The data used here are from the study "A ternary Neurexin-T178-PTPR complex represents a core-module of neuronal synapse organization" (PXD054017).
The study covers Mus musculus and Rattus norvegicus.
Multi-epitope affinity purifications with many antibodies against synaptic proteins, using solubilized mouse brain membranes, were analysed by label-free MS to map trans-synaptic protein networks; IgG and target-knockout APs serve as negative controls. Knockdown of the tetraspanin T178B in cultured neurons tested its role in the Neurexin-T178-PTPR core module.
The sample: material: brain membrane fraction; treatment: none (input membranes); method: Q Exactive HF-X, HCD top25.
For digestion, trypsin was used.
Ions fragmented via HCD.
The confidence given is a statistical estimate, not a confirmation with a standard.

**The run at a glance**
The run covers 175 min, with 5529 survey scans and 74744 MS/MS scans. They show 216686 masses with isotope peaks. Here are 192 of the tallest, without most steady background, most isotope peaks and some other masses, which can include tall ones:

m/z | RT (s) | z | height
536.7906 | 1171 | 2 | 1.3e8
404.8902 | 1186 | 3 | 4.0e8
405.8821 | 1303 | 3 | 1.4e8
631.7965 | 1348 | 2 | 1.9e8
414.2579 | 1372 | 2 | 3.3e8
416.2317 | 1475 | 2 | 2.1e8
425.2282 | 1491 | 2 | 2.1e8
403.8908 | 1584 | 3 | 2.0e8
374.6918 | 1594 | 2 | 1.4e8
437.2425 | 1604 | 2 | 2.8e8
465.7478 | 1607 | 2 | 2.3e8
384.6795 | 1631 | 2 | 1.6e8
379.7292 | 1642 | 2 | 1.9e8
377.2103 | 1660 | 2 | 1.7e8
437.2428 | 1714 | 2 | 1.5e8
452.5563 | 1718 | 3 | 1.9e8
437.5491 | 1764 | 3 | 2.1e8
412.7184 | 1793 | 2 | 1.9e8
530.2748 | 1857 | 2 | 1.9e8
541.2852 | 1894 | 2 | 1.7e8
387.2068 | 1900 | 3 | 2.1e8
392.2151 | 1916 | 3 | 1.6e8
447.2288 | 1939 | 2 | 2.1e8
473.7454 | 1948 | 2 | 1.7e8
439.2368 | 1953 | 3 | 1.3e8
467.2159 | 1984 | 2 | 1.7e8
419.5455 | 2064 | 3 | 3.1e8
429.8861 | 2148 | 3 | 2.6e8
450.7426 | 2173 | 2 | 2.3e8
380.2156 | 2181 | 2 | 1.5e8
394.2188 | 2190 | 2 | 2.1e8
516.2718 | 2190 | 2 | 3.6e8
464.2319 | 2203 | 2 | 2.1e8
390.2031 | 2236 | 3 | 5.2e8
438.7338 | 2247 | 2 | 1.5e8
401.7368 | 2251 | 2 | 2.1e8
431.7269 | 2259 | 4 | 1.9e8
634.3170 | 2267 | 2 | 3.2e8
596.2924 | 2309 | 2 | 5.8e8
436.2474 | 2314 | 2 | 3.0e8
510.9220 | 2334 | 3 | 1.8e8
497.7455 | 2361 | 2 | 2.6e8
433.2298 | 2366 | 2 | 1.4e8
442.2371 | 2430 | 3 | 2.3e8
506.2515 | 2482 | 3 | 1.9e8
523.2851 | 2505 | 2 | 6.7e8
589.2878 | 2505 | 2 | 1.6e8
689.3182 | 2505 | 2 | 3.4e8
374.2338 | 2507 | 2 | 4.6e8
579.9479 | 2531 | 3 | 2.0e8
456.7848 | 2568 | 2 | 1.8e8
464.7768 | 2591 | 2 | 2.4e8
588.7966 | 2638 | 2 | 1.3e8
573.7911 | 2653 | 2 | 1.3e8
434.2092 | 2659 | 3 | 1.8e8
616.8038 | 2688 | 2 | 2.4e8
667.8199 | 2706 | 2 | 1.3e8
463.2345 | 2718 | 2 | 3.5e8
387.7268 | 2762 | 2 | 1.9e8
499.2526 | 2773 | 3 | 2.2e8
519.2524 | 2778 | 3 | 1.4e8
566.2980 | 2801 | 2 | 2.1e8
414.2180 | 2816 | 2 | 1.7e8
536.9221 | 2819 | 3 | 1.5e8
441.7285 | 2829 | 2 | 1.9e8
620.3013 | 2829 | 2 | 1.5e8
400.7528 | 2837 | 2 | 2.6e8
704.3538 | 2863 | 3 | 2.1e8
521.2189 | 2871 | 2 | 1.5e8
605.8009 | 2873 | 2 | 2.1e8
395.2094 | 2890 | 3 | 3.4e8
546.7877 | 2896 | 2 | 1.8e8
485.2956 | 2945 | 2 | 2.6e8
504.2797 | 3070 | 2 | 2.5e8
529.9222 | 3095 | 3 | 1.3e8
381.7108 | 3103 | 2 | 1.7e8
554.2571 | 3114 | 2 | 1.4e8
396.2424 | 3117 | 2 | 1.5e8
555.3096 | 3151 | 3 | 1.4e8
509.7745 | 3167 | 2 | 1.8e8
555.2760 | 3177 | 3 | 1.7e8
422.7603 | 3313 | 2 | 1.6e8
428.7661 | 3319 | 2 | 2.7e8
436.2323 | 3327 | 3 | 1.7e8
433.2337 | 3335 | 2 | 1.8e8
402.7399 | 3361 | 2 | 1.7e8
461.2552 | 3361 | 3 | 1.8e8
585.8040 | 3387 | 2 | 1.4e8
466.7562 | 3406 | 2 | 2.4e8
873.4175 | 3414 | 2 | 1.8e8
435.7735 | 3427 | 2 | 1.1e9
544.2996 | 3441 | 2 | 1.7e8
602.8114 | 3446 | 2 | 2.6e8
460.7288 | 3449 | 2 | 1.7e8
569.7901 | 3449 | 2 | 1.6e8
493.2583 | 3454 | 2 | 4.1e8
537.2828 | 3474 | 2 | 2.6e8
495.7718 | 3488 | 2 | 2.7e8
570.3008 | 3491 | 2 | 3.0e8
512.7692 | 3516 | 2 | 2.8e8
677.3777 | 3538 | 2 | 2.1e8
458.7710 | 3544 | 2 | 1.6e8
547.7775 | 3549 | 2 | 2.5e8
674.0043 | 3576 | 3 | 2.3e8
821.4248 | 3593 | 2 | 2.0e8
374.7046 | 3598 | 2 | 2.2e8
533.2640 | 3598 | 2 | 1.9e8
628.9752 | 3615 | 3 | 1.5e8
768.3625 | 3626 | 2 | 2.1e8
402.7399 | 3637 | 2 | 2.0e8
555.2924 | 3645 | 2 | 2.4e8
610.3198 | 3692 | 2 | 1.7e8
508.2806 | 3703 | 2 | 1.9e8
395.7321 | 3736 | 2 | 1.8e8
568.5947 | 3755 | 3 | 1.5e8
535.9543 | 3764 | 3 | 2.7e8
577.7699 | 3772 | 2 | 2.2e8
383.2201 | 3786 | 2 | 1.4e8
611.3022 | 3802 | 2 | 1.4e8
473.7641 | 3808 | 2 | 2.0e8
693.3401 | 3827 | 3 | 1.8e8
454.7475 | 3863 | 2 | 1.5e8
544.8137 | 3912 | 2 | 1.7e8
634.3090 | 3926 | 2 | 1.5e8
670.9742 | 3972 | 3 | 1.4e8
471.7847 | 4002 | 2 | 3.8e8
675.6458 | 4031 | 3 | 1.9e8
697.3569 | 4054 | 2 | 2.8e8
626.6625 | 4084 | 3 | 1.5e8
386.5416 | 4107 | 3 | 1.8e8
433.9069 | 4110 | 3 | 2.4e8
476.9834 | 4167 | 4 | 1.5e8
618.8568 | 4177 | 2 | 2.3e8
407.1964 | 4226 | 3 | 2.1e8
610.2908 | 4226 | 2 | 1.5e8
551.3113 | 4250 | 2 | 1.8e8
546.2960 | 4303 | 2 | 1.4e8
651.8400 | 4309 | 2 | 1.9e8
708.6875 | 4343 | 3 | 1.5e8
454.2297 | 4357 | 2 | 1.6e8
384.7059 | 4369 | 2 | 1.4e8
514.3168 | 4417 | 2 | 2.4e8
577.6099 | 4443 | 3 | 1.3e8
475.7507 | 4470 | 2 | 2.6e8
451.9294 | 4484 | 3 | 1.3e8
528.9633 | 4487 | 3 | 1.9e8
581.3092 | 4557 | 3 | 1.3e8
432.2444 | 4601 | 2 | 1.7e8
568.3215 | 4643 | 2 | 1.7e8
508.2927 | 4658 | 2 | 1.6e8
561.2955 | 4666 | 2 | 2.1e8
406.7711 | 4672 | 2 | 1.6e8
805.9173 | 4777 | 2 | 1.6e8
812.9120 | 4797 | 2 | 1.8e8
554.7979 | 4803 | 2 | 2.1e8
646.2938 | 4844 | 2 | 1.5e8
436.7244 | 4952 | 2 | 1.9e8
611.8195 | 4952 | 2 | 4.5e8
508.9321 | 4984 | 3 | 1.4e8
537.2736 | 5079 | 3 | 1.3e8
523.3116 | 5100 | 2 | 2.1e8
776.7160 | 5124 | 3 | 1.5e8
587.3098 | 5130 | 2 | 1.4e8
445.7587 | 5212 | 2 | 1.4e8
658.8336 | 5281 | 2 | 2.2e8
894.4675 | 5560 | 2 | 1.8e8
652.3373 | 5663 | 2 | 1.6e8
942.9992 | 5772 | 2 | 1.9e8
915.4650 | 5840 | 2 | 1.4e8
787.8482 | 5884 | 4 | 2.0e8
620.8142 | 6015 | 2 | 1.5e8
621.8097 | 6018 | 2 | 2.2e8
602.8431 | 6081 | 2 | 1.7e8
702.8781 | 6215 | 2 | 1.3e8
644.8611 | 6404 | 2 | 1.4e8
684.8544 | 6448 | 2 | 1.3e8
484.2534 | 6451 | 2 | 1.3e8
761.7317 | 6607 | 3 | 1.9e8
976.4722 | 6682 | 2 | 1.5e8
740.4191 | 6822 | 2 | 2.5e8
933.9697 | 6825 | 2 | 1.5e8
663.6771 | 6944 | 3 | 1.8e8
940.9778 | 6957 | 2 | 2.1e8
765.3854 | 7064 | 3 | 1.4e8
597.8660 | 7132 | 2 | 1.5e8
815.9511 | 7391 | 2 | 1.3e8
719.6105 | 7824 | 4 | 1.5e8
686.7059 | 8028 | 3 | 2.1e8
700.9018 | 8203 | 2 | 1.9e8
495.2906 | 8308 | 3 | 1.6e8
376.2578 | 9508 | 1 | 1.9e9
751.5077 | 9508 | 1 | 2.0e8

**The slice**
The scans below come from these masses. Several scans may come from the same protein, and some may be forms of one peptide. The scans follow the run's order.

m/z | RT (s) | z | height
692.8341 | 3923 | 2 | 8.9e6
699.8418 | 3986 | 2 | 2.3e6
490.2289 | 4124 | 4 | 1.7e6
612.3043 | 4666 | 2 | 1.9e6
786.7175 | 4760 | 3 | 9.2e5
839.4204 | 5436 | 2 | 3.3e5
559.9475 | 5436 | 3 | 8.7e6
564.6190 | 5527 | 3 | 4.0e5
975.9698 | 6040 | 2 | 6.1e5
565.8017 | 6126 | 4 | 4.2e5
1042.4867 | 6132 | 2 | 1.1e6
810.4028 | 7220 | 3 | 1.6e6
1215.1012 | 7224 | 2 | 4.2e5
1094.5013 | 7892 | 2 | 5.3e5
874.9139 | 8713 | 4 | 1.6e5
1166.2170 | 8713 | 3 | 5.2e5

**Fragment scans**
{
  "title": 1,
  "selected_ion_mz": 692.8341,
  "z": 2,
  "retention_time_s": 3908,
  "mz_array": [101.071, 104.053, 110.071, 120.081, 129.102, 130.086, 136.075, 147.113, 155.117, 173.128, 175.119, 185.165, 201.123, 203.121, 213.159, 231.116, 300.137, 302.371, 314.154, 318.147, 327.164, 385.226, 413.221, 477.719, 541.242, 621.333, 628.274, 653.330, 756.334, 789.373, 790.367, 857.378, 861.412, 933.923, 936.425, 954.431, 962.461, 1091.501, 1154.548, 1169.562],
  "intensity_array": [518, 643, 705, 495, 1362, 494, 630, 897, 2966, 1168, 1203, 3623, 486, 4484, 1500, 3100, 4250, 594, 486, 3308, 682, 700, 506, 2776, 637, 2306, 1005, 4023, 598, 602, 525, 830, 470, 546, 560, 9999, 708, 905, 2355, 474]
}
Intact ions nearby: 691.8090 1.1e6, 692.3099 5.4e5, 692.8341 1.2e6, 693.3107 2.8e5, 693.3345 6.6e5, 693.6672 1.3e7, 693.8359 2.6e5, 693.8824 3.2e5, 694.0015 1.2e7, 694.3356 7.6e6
What each peak is: y1+ +K (147.113); y4+ +C[Carbamidomethyl]AY (541.242); y5+ +S (628.274); y6+ +Q (756.334); y7+ +T (857.378); y8+ +P (954.431); y8++ (477.719); y10+ +SL (1154.548); b2+ +VM (231.116); b3+ +S (318.147); y1-H2O+ (129.102); y1-NH3+ (130.086); y8-H2O+ (936.425); b3-H2O+ (300.137); b4-H2O+ (413.221); a2+ (203.121); int. SL-CO (173.128); int. SL (201.123); int. PTQ (327.164); Imm-Q (101.071); Imm-M (104.053); Imm-Y (136.075)
Leading candidate: VMSLPTQSC[Carbamidomethyl]AYK
Certainty: near certain, 99%
Other candidates: none found
Protein: Syntaxin-binding protein 5 (Stxbp5, Q8K400)

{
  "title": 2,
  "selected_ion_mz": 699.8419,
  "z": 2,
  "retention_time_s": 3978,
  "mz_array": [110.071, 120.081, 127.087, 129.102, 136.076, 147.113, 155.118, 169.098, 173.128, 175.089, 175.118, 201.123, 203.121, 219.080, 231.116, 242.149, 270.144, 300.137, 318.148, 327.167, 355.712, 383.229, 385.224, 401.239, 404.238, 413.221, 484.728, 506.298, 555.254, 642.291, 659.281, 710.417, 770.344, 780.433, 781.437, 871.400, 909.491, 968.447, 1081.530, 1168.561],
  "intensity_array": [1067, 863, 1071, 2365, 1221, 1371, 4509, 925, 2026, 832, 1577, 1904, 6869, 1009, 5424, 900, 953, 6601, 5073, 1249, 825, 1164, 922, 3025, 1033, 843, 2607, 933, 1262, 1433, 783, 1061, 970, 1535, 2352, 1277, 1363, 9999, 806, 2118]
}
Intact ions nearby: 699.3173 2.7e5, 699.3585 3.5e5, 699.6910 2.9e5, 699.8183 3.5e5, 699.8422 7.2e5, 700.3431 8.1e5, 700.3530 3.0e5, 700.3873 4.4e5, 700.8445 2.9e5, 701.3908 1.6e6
Relative to scan 1, this peptide measures about 14.02 Da heavier. The peaks in common include that scan's b2+, b3+ and y1+. Shifted by that mass: that scan's y4+ to 555.254, y5+ to 642.291, y6+ to 770.344, y7+ to 871.400, y8+ to 968.447.
What each peak is: y1+ +K (147.113); y4+ +C[Propionamide]AY (555.254); y5+ +S (642.291); y6+ +Q (770.344); y7+ +T (871.400); y8+ +P (968.447); y8++ (484.728); y9+ +L (1081.530); y10+ +S (1168.561); b2+ +VM (231.116); b3+ +S (318.148); y1-H2O+ (129.102); b3-H2O+ (300.137); b4-H2O+ (413.221); a2+ (203.121); int. SL-CO (173.128); int. SL (201.123); int. MS (219.080); int. PTQ (327.167); int. PTQSC[Propionamide]A (659.281); Imm-Y (136.076)
Leading candidate: VMSLPTQSC[Propionamide]AYK
Certainty: likely, 70%
Other candidates: none found
Protein: Syntaxin-binding protein 5 (Stxbp5, Q8K400), if the peptide is right

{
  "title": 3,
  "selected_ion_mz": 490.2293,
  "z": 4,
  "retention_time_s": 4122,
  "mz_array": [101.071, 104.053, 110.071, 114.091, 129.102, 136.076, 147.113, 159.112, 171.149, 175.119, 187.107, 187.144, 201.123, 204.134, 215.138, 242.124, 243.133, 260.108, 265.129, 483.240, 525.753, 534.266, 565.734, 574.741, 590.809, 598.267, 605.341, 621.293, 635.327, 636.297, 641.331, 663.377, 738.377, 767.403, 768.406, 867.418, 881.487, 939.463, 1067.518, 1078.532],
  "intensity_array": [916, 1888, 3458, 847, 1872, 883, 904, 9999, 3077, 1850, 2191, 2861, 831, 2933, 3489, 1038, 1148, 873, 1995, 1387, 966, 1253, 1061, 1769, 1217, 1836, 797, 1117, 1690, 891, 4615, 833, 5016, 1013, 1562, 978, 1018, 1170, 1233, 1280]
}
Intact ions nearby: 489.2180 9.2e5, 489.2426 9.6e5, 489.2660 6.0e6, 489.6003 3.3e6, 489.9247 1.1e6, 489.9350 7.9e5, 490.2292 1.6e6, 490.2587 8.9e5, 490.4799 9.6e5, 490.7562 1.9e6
What each peak is: y1+ +R (175.119); y4+ +GNH (483.240); y4++ (242.124); y5+ +D (598.267); b2+ +[Formyl]-VH (265.129); b5+ +LEN (621.293); b10++ (574.741); b10-H2O++ (565.734); Imm-M (104.053); Imm-H (110.071)
Leading candidate: [Formyl]-VHLENMGSHDIVDGNHR
Certainty: long shot, 35%
Other candidates: none found
Protein: Spectrin beta chain, non-erythrocytic 1 (Sptbn1, Q62261) (or a close relative), if the peptide is right

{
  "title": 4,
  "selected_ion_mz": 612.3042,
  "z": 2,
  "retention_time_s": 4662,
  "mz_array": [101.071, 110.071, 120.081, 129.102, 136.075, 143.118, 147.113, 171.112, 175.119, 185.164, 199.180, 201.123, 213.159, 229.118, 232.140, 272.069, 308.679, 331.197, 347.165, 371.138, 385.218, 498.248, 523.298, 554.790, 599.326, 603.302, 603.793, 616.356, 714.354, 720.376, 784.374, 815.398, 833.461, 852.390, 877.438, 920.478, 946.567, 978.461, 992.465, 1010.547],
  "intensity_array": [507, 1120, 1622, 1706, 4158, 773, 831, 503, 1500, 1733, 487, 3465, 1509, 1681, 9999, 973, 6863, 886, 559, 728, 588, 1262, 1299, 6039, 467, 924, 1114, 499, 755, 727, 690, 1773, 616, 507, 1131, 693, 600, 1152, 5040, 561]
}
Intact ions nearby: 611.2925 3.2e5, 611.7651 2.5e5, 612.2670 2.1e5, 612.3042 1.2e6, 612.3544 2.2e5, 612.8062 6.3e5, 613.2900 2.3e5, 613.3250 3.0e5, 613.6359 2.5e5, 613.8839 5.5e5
What each peak is: y1+ +R (175.119); y2+ +G (232.140); y3+ +D (347.165); y5+ +LR (616.356); y5++ (308.679); y8++ +YTD (498.248); y9++ +L (554.790); b2+ +DL (229.118); b7+ (877.438); b8+ +D (992.465); y5-NH3+ (599.326); y6-NH3+ (714.354); y7-NH3+ (815.398); y8-NH3+ (978.461); a2+ (201.123); precursor-H2O++ (603.302); precursor-NH3++ (603.793); int. DLR (385.218); Imm-Y (136.075)
Leading candidate: DLYTDLRDGR
Certainty: near certain, 99%
Other candidates: none found
Protein: Spectrin beta chain, non-erythrocytic 1 (Sptbn1, Q62261)

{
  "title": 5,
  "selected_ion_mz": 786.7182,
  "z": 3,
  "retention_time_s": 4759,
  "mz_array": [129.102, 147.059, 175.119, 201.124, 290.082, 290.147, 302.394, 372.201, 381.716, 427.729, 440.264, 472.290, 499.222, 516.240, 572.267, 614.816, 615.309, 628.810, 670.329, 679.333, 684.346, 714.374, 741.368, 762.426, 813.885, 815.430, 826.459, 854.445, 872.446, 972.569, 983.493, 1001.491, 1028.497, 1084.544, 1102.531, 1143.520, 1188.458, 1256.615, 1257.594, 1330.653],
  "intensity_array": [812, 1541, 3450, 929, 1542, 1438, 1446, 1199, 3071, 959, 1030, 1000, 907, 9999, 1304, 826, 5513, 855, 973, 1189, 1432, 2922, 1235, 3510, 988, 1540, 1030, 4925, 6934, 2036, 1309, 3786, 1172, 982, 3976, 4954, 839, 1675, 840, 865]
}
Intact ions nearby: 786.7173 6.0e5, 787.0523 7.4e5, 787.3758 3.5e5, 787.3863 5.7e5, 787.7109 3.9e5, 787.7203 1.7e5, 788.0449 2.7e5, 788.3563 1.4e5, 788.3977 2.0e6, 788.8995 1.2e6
What each peak is: y1+ +R (175.119); y2+ +D (290.147); y4+ +PE (516.240); y5+ +V (615.309); y6+ +V (714.374); y7+ +T (815.430); y8+ +G (872.446); y9+ +E (1001.491); y10+ +T (1102.531); y12+ +DI (1330.653); b3+ +SRQ (372.201); b7+ (684.346); b8+ +G (741.368); b9+ +L (854.445); b9++ (427.729); b10+ +C[Propionamide] (1028.497); b11+ +D (1143.520); b11++ (572.267); b12+ +I (1256.615); b12++ (628.810); b13++ +T (679.333); y4-NH3+ (499.222); y9-H2O+ (983.493); y10-H2O+ (1084.544); b13-H2O++ (670.329); b16-H2O++ (813.885); a9+ (826.459); int. TV (201.124); int. C[Propionamide]D (290.082)
Leading candidate: SRQPSGAGLC[Propionamide]DITEGTVVPEDR
Certainty: likely, 75%
Other candidates: none found
Protein: Syntaxin-binding protein 5 (Stxbp5, Q8K400), if the peptide is right

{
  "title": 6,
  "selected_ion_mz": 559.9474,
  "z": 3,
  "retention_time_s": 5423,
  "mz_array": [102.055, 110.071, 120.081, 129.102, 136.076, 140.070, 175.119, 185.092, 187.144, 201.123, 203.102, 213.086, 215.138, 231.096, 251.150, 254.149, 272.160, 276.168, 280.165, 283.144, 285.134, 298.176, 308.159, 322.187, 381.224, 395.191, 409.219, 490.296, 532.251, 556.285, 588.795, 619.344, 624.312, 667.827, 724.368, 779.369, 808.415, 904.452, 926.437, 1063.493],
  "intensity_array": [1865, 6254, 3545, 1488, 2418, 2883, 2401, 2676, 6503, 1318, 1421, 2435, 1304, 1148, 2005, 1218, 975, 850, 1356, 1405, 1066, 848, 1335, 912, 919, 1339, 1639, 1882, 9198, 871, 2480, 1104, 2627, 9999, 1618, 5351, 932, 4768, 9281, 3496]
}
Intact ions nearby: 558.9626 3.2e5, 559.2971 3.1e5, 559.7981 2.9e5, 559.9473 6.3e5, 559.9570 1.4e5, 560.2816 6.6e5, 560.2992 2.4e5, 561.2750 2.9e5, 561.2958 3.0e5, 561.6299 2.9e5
What each peak is: y1+ +R (175.119); y2+ +T (276.168); y4+ +TL (490.296); y5+ +E (619.344); y6+ +C[Carbamidomethyl] (779.369); y7+ +F (926.437); y8+ +H (1063.493); y8++ (532.251); y9++ +L (588.795); y10++ +A (624.312); y11++ +S (667.827); y12++ +I (724.368); b2+ +ET (231.096); b2-H2O+ (213.086); a1+ (102.055); a2+ (203.102); int. TI-CO (187.144); int. IS (201.123); int. TI (215.138); int. LH (251.150); int. ISA-H2O (254.149); int. ISA (272.160); int. HF (285.134); int. ALH (322.187); int. SALH (409.219); Imm-H (110.071); Imm-F (120.081)
Leading candidate: ETISALHFC[Carbamidomethyl]ETLTR
Certainty: near certain, 99%
Other candidates: none found
Protein: Syntaxin-binding protein 5 (Stxbp5, Q8K400)

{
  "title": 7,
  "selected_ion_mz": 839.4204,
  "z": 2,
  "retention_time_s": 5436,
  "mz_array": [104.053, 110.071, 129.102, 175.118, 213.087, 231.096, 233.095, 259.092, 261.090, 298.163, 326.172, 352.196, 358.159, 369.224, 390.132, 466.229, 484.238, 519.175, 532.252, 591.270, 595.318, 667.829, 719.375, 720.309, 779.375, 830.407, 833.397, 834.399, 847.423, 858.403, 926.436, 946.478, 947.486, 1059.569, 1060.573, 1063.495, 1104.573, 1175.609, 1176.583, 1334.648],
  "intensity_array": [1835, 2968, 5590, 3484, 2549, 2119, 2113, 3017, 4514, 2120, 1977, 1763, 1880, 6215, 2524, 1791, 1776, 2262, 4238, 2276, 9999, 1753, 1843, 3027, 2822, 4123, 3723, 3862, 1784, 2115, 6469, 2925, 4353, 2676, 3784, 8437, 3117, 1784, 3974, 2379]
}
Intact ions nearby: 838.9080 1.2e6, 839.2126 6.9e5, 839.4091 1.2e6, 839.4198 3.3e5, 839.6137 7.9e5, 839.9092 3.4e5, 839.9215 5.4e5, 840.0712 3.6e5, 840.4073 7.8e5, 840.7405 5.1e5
The same neutral mass as scan 6, in a different charge state and at about the same time. The peaks in common include scan 6's b2+, y1+, y6+, y7+, y8+, y8++ and y11++.
What each peak is: y1+ +R (175.118); y6+ (779.375); y7+ +F (926.436); y8+ +H (1063.495); y8++ (532.252); y9+ +L (1176.583); y11+ +SA (1334.648); y11++ (667.829); b2+ +ET (231.096); b2-H2O+ (213.087); b3-H2O+ (326.172); b5-H2O+ (484.238); precursor-H2O++ (830.407); Imm-H (110.071)
Leading candidate: ETISALHFC[Carbamidomethyl]ETLTR
Certainty: near certain, 99%
Other candidates: none found
Protein: Syntaxin-binding protein 5 (Stxbp5, Q8K400)
Likely also present: VKDQEEELDEQAGSIQMLEQAK [z=3] - y6+ (719.375); y7+ (847.423); y10+ (1104.573); y11+ (1175.609)

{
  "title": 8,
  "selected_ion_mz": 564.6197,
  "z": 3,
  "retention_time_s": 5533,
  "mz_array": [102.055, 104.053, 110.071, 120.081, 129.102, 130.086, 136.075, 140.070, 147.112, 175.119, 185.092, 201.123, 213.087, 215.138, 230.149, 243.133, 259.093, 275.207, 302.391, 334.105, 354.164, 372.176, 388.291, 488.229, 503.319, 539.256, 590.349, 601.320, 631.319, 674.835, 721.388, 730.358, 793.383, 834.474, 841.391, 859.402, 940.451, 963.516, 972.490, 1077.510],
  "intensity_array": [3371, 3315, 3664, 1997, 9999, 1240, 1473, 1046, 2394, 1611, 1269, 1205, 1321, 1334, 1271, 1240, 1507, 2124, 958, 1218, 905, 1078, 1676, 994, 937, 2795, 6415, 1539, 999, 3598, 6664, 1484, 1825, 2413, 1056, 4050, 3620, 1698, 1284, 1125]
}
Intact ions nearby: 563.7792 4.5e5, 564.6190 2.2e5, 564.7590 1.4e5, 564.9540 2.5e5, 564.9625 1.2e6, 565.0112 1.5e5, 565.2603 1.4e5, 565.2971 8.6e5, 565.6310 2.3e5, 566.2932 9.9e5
What each peak is: y1+ +R (175.119); y6+ (793.383); y7+ +F (940.451); y8+ +H (1077.510); y8++ (539.256); y10++ +AL (631.319); y11++ +S (674.835); b2-H2O+ (213.087); a1+ (102.055); Imm-H (110.071); Imm-F (120.081)
Leading candidate: ETISALHFC[Propionamide]ETLTR
Certainty: toss-up, 40%
Other candidates: none found
Protein: Syntaxin-binding protein 5 (Stxbp5, Q8K400), if the peptide is right

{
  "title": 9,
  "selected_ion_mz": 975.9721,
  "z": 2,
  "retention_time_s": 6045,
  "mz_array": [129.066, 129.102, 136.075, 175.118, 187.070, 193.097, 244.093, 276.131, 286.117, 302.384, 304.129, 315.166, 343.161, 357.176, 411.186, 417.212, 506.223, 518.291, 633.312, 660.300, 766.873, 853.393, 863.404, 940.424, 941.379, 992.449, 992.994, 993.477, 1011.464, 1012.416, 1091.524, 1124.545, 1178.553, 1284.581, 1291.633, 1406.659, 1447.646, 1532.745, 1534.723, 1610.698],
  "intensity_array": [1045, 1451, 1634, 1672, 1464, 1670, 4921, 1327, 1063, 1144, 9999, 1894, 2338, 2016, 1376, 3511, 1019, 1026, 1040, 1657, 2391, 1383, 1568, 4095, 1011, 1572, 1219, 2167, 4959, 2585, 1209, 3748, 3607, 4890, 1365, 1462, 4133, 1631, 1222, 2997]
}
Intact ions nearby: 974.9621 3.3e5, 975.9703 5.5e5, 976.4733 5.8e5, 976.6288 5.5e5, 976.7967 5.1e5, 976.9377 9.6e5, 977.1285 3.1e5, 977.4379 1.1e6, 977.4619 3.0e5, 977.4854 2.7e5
What each peak is: y4+ (518.291); y5+ +D (633.312); y7+ +TE (863.404); y8+ +E (992.449); y9+ +V (1091.524); y10+ +S (1178.553); y11+ +I (1291.633); y12+ +D (1406.659); y13+ +Q (1534.723); b2+ +[Formyl]-FQ (304.129); b3+ +I (417.212); b5+ +QD (660.300); y1-H2O+ (129.102); b2-H2O+ (286.117); a2+ (276.131); int. IQD (357.176)
Leading candidate: [Formyl]-FQIQDISVETEDNKEK
Certainty: likely, 80%
Other candidates: none found
Protein: Spectrin beta chain, non-erythrocytic 1 (Sptbn1, Q62261) (or a close relative), if the peptide is right

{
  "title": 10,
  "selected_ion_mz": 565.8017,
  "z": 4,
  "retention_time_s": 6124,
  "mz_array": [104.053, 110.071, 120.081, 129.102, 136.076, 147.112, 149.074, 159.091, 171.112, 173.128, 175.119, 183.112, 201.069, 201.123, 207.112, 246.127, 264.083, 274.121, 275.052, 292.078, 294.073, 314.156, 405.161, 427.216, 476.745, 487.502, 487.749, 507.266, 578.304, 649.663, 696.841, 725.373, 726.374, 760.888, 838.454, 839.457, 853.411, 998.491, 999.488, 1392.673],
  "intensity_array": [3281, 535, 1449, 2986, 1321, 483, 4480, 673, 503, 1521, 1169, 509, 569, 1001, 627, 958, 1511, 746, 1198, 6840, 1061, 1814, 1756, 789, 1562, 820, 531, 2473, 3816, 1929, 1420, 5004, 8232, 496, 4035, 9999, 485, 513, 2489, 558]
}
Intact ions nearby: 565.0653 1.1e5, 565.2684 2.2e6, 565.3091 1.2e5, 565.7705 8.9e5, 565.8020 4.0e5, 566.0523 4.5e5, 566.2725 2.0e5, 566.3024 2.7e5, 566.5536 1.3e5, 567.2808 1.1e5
What each peak is: y1+ +R (175.119); y7+ (853.411); y8++ +V (476.745); y12+ (1392.673); y12++ (696.841); y13++ +K (760.888); y17+++ (649.663); y17++++ (487.502); b2+ +LS (201.123); b2-H2O+ (183.112); a2+ (173.128); Imm-F (120.081); y17++++ 13C (487.749)
Leading candidate: LSLPTDLKPDLDVKDNSFSR
Certainty: very likely, 90%
Other candidates: none found
Protein: Syntaxin-binding protein 5 (Stxbp5, Q8K400)

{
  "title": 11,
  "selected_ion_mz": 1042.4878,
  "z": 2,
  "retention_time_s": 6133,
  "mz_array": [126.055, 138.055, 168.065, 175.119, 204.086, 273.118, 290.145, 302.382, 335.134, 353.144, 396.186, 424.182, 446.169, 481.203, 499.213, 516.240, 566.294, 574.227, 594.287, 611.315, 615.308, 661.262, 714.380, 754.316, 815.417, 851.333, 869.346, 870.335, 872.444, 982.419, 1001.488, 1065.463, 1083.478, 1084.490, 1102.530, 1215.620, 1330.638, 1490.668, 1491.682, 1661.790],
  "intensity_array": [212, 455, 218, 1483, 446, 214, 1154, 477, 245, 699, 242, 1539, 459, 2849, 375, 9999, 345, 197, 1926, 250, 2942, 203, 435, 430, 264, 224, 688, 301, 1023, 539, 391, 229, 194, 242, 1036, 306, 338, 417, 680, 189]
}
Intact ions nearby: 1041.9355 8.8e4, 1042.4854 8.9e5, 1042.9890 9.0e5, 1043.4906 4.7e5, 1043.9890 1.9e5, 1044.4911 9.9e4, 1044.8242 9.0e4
What each peak is: y1+ +R (175.119); y2+ +D (290.145); y4+ +PE (516.240); y5+ +V (615.308); y6+ +V (714.380); y7+ +T (815.417); y8+ +G (872.444); y9+ +E (1001.488); y10+ +T (1102.530); y11+ +I (1215.620); y12+ +D (1330.638); y13+ +C[Carbamidomethyl] (1490.668); b4+ (353.144); b5+ +A (424.182); b6+ +G (481.203); b7+ +L (594.287); b8+ +C[Carbamidomethyl] (754.316); b9+ +D (869.346); b10+ +I (982.419); b11+ +T (1083.478); y2-NH3+ (273.118); y4-NH3+ (499.213); b4-H2O+ (335.134); b9-H2O+ (851.333); b11-H2O+ (1065.463); a5+ (396.186); a7+ (566.294); int. GLC[Carbamidomethyl]D (446.169); b9+ 13C (870.335); b11+ 13C (1084.490); y13+ 13C (1491.682)
Leading candidate: [Gln->pyro-Glu]-QPSGAGLC[Carbamidomethyl]DITEGTVVPEDR
Certainty: near certain, 99%
Other candidates: none found
Protein: Syntaxin-binding protein 5 (Stxbp5, Q8K400)

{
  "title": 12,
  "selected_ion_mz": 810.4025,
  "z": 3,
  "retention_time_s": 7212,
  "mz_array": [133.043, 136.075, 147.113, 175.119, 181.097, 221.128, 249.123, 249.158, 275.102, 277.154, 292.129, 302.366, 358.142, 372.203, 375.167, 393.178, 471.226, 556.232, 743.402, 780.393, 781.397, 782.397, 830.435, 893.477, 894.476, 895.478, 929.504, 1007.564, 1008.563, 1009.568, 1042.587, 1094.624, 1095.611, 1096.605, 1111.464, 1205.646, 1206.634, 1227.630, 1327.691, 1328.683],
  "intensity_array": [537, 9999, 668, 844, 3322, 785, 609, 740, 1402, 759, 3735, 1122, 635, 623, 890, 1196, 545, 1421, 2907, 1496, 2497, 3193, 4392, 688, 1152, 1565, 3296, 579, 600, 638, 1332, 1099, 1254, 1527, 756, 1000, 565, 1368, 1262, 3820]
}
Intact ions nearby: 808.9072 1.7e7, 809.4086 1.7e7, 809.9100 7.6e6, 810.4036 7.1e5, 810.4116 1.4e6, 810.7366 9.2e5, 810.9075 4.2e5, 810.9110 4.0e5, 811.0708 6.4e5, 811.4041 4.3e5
What each peak is: y1+ +R (175.119); y6+ (743.402); y6++ (372.203); y7+ +S (830.435); y8+ +V (929.504); y9+ +L (1042.587); y10+ +Y (1205.646); b2+ +TF (249.123); b10+ (1111.464); a2+ (221.128); int. LY-CO (249.158); int. LY (277.154); Imm-C(cam) (133.043); Imm-Y (136.075); y10+ 13C (1206.634)
Leading candidate: TFC[Carbamidomethyl]FANNGQALYLVSPTEIQR
Certainty: very likely, 90%
Other candidates: none found
Protein: Syntaxin-binding protein 5 (Stxbp5, Q8K400)

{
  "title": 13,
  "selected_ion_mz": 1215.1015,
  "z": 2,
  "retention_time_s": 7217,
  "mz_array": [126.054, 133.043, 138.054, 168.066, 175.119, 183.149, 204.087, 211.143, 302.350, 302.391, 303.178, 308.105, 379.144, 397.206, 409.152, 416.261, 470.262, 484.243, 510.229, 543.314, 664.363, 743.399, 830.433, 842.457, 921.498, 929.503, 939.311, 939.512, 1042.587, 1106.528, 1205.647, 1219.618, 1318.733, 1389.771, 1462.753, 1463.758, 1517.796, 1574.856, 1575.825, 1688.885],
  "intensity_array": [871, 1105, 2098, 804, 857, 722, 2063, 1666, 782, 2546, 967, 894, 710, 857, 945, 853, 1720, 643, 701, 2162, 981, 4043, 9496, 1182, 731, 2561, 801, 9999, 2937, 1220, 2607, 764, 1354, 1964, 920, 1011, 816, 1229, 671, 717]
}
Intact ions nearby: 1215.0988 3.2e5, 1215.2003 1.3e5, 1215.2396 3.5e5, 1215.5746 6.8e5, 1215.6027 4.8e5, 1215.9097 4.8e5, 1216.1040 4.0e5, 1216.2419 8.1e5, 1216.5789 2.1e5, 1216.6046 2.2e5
The same neutral mass as scan 12, in a different charge state and at about the same time. Shared peaks include scan 12's y1+, y6+, y7+, y8+, y9+ and y10+.
What each peak is: y1+ +R (175.119); y2+ +Q (303.178); y3+ +I (416.261); y6+ +PTE (743.399); y7+ +S (830.433); y8+ +V (929.503); y9+ +L (1042.587); y10+ +Y (1205.647); y11+ +L (1318.733); y12+ +A (1389.771); y14+ +GQ (1574.856); y15+ +N (1688.885); b3+ +TFC[Carbamidomethyl] (409.152); int. FC[Carbamidomethyl] (308.105); int. C[Carbamidomethyl]FA (379.144); Imm-C(cam) (133.043)
Leading candidate: TFC[Carbamidomethyl]FANNGQALYLVSPTEIQR
Certainty: near certain, 99%
Other candidates: none found
Protein: Syntaxin-binding protein 5 (Stxbp5, Q8K400)

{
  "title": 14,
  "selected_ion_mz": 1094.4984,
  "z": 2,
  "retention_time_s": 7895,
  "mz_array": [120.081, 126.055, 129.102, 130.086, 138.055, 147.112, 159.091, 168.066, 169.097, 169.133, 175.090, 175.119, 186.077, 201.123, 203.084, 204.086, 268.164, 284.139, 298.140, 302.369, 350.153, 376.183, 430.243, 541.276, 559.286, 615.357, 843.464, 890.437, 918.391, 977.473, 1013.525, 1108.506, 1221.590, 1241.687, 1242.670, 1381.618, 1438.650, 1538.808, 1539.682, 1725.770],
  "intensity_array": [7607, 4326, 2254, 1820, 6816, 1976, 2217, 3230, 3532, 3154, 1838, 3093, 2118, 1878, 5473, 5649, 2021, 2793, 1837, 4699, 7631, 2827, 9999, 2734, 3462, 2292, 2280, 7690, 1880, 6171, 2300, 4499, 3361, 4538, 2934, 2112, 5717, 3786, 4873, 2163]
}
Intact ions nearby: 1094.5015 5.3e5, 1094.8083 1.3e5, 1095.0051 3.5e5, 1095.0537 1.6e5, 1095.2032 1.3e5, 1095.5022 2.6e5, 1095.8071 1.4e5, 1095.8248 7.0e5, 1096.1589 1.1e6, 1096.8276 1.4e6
What each peak is: y1+ +K (147.112); y3+ +PW (430.243); y4+ +E (559.286); y7+ +PAY (890.437); y8+ +S (977.473); y9+ +M (1108.506); y10+ +L (1221.590); y11+ +C[Carbamidomethyl] (1381.618); y12+ +G (1438.650); y13+ +T (1539.682); y15+ +DA (1725.770); b2+ +MA (203.084); b3+ +F (350.153); y1-H2O+ (129.102); y1-NH3+ (130.086); y4-H2O+ (541.276); a2+ (175.090); int. PA (169.097); int. PW (284.139); int. FLD (376.183); Imm-F (120.081); Imm-W (159.091)
Leading candidate: MAFLDATGC[Carbamidomethyl]LMSPAYEPWK
Certainty: near certain, 99%
Other candidates: none found
Protein: Syntaxin-binding protein 5 (Stxbp5, Q8K400)

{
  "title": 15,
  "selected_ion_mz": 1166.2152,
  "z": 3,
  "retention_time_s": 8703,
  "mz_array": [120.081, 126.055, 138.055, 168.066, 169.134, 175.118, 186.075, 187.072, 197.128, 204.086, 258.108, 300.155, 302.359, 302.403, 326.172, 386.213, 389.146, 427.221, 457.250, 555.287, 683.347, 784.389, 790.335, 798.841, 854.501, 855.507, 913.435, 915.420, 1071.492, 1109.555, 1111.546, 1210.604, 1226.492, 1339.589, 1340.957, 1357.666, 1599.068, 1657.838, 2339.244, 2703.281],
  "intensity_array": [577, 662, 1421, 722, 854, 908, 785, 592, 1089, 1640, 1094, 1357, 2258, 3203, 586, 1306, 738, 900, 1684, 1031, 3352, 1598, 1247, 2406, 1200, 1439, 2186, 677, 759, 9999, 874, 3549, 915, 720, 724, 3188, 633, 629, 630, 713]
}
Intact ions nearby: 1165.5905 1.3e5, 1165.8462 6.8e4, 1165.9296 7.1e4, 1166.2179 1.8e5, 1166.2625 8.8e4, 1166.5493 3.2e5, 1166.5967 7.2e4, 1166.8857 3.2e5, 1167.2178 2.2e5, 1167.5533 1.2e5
What each peak is: y1+ +R (175.118); y3+ +PN (386.213); y4+ +A (457.250); y6+ +PE (683.347); y7+ +T (784.389); y8+ +E (913.435); y10+ +PV (1109.555); y10++ (555.287); y11+ +T (1210.604); y12+ +F (1357.666); b10+ (1226.492); b11+ +L (1339.589); b2-H2O+ (197.128); int. GE (187.072); int. QE (258.108); int. LGE (300.155); int. PVE (326.172); int. QEM (389.146); int. TPVE (427.221); Imm-F (120.081)
Leading candidate: LTYSQETC[Carbamidomethyl]ENLQEMLGELFTPVETPEAPNR
Certainty: very likely, 90%
Other candidates: none found
Protein: Syntaxin-binding protein 5 (Stxbp5, Q8K400)

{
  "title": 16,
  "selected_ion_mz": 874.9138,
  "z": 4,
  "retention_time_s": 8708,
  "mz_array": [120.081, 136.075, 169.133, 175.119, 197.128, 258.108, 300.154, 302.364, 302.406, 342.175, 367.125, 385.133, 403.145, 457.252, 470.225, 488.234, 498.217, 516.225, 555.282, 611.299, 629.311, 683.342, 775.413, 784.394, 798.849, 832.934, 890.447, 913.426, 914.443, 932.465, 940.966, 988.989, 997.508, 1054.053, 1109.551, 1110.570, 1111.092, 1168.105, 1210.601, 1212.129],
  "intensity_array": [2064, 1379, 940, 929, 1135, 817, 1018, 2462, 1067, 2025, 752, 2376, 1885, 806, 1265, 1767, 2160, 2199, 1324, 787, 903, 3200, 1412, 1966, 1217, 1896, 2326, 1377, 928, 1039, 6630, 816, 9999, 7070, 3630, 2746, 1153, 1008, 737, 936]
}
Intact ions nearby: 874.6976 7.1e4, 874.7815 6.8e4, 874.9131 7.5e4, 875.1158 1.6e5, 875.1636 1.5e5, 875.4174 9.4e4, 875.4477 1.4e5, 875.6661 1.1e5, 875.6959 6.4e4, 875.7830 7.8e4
The same neutral mass as scan 15, in a different charge state and at about the same time. The peaks in common include scan 15's y1+, y4+, y6+, y7+, y8+, y10+, y10++ and y11+.
What each peak is: y1+ +R (175.119); y4+ +APN (457.252); y6+ +PE (683.342); y6++ (342.175); y7+ +T (784.394); y8+ +E (913.426); y10+ +PV (1109.551); y10++ (555.282); y11+ +T (1210.601); b2-H2O+ (197.128); int. LGE (300.154); Imm-F (120.081); Imm-Y (136.075); y8+ 13C (914.443); y10+ 13C (1110.570)
Leading candidate: LTYSQETC[Carbamidomethyl]ENLQEMLGELFTPVETPEAPNR
Certainty: toss-up, 60%
Other candidates: none found
Protein: Syntaxin-binding protein 5 (Stxbp5, Q8K400), if the peptide is right

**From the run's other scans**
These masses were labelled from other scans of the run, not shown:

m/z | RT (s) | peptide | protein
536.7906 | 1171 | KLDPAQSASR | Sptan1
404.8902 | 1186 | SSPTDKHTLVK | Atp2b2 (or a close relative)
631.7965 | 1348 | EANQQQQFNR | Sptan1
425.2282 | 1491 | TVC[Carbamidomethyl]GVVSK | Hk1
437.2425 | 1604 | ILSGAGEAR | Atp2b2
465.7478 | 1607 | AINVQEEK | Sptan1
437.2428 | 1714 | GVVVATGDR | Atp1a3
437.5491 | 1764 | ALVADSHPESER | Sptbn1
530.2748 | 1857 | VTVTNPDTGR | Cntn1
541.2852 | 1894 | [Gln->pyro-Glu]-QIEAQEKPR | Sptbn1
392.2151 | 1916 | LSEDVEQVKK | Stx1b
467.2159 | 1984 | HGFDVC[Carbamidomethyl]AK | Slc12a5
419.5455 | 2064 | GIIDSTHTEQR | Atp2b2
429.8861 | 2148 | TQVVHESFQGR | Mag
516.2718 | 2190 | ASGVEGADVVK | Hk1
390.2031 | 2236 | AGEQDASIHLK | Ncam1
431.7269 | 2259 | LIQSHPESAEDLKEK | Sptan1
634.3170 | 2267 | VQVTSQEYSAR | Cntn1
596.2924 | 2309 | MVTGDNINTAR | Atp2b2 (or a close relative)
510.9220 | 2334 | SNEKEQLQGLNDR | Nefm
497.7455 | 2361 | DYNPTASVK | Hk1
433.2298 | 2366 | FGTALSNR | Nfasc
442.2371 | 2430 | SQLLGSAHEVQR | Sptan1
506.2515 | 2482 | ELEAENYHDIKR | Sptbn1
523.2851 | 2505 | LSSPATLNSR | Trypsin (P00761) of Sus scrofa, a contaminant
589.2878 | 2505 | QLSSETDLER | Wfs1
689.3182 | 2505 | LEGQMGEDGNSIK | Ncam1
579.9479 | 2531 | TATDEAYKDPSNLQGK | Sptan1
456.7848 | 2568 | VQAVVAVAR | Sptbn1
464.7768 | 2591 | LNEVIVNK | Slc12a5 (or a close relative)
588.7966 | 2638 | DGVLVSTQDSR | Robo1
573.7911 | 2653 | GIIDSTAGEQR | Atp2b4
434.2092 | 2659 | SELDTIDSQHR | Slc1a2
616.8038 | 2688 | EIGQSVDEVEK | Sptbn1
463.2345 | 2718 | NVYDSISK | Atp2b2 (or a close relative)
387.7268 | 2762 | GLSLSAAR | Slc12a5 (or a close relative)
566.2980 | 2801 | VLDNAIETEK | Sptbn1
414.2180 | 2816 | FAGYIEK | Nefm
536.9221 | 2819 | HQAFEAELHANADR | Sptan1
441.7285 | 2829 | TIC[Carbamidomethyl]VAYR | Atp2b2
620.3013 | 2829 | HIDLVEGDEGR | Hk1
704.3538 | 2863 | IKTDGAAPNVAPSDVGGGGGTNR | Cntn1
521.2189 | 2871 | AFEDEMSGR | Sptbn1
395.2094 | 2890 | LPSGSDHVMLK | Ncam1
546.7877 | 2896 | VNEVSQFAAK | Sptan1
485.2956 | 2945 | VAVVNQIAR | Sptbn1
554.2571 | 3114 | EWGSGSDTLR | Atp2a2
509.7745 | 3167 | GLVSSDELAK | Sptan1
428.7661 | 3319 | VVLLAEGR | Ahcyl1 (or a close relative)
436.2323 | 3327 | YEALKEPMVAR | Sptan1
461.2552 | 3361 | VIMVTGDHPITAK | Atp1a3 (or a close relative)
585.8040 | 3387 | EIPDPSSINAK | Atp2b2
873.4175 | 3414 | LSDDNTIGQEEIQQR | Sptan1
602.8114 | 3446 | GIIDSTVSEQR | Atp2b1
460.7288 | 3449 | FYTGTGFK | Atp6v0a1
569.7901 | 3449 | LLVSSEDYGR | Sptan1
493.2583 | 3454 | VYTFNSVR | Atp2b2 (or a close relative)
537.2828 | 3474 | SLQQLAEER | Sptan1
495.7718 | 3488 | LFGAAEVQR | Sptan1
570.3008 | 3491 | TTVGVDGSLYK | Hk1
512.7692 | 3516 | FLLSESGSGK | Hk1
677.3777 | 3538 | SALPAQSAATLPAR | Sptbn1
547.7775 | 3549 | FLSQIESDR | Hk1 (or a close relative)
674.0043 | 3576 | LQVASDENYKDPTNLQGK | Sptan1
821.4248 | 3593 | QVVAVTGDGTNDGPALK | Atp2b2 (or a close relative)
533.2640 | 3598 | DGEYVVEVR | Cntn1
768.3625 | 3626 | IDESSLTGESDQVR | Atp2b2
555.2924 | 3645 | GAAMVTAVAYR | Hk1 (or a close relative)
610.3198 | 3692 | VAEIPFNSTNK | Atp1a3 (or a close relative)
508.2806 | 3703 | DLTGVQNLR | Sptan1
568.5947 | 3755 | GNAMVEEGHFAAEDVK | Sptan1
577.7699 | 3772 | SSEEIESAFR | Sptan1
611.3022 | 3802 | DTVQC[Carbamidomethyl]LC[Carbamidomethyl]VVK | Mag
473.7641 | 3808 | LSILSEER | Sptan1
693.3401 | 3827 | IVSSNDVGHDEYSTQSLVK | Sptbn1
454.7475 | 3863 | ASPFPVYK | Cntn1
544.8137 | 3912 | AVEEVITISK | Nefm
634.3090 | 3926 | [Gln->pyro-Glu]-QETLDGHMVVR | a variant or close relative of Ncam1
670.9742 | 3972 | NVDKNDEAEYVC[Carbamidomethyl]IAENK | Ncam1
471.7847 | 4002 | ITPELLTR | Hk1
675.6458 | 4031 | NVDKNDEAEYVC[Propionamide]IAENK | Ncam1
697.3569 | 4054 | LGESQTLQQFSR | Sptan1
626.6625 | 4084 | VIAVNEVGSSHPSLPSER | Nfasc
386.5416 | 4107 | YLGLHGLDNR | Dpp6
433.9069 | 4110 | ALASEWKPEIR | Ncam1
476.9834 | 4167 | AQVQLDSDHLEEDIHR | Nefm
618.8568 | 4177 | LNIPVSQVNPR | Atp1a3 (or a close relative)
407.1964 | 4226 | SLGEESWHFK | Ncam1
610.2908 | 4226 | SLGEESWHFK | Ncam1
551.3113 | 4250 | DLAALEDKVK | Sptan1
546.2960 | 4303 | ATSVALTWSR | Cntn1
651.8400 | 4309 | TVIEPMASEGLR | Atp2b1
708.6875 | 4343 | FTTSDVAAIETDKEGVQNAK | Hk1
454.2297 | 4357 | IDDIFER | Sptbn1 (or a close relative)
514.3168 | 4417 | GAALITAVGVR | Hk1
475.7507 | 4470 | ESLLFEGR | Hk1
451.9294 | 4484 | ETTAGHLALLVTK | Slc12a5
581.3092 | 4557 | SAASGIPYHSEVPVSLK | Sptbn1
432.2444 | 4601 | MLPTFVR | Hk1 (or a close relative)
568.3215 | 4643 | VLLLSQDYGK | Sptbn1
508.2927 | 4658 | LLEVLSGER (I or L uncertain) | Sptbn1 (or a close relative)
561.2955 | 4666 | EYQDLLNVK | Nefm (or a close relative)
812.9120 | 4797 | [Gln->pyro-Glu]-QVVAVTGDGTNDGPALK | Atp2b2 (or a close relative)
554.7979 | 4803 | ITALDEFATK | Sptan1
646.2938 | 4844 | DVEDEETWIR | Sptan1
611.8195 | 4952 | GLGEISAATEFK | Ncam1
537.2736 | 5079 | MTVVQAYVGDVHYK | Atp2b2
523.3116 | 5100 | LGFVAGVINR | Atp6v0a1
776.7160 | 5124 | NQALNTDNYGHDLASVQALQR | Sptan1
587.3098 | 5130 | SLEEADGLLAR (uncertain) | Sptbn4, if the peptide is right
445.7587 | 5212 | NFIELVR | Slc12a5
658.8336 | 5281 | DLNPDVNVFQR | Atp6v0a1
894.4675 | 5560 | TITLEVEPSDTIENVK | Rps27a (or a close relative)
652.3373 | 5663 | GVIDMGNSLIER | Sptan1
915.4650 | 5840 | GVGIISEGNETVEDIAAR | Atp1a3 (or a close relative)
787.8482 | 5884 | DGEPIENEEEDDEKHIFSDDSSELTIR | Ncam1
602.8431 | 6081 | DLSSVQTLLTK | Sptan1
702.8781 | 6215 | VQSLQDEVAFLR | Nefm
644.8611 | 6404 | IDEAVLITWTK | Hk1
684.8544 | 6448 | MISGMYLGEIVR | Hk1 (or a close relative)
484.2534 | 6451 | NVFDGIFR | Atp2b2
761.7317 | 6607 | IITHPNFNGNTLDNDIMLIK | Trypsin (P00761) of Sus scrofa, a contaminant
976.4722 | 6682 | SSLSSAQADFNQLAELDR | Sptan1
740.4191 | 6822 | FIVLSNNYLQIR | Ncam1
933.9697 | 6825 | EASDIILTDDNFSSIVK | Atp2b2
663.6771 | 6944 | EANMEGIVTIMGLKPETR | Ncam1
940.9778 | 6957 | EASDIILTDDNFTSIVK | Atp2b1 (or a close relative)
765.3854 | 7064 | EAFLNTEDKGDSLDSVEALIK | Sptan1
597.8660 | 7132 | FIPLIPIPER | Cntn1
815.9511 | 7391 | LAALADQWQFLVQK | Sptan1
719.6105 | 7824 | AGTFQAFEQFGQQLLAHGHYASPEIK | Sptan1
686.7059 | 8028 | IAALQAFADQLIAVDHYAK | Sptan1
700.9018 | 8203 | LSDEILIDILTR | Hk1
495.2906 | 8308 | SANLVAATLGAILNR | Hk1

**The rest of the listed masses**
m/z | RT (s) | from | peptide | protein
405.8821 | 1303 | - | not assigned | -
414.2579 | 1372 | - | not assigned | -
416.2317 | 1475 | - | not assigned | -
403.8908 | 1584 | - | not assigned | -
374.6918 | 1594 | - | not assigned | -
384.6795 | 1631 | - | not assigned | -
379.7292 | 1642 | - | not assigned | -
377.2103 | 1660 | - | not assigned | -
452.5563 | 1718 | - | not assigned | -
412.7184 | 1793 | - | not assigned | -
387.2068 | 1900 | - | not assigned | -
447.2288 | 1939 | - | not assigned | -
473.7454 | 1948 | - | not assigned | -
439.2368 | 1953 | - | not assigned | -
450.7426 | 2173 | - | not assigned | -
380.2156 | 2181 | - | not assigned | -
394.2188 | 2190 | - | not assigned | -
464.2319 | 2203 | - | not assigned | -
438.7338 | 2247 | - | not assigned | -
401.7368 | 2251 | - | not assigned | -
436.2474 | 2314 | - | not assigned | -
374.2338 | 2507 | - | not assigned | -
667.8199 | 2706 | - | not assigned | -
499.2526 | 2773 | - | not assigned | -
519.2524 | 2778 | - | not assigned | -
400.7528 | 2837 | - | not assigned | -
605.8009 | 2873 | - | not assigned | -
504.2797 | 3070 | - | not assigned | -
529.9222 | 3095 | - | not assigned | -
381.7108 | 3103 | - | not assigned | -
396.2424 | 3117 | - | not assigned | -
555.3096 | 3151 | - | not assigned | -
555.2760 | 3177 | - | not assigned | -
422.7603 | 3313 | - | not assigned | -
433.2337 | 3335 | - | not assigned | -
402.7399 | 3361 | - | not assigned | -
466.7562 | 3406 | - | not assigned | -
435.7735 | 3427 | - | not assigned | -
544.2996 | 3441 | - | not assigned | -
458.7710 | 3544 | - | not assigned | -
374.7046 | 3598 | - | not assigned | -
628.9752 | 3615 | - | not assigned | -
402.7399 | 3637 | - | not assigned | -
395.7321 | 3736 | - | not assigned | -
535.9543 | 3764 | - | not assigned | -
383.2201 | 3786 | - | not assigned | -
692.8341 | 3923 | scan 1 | VMSLPTQSC[Carbamidomethyl]AYK | Stxbp5
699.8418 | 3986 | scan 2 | VMSLPTQSC[Propionamide]AYK (uncertain) | Stxbp5, if the peptide is right
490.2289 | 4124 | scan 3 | [Formyl]-VHLENMGSHDIVDGNHR (only a guess) | Sptbn1 (or a close relative), if the peptide is right
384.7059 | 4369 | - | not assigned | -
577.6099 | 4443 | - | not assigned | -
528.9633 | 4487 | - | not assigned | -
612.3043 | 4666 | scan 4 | DLYTDLRDGR | Sptbn1
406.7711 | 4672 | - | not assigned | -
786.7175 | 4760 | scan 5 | SRQPSGAGLC[Propionamide]DITEGTVVPEDR (uncertain) | Stxbp5, if the peptide is right
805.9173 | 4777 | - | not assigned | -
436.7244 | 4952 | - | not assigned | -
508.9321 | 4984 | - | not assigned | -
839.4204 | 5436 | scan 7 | ETISALHFC[Carbamidomethyl]ETLTR | Stxbp5
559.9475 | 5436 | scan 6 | ETISALHFC[Carbamidomethyl]ETLTR | Stxbp5
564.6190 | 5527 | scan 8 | ETISALHFC[Propionamide]ETLTR (only a guess) | Stxbp5, if the peptide is right
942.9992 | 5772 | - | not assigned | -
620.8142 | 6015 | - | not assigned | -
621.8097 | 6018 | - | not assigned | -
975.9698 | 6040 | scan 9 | [Formyl]-FQIQDISVETEDNKEK (uncertain) | Sptbn1 (or a close relative), if the peptide is right
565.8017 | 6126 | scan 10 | LSLPTDLKPDLDVKDNSFSR | Stxbp5
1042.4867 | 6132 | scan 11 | [Gln->pyro-Glu]-QPSGAGLC[Carbamidomethyl]DITEGTVVPEDR | Stxbp5
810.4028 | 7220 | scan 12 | TFC[Carbamidomethyl]FANNGQALYLVSPTEIQR | Stxbp5
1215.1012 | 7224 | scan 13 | TFC[Carbamidomethyl]FANNGQALYLVSPTEIQR | Stxbp5
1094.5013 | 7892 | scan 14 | MAFLDATGC[Carbamidomethyl]LMSPAYEPWK | Stxbp5
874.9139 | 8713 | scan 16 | LTYSQETC[Carbamidomethyl]ENLQEMLGELFTPVETPEAPNR (uncertain) | Stxbp5, if the peptide is right
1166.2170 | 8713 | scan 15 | LTYSQETC[Carbamidomethyl]ENLQEMLGELFTPVETPEAPNR | Stxbp5
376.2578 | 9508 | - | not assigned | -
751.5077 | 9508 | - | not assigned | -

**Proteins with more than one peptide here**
- Scans 1, 6, 7, 10, 11, 12, 13, 14 and 15: 7 peptides of Syntaxin-binding protein 5 (Stxbp5, Q8K400). These scans cover residues 691-710, 759-778, 793-806, 862-880, 926-937 and 996-1046 of its 1152 residues. Scans 2, 5, 8 and 16 may belong here too.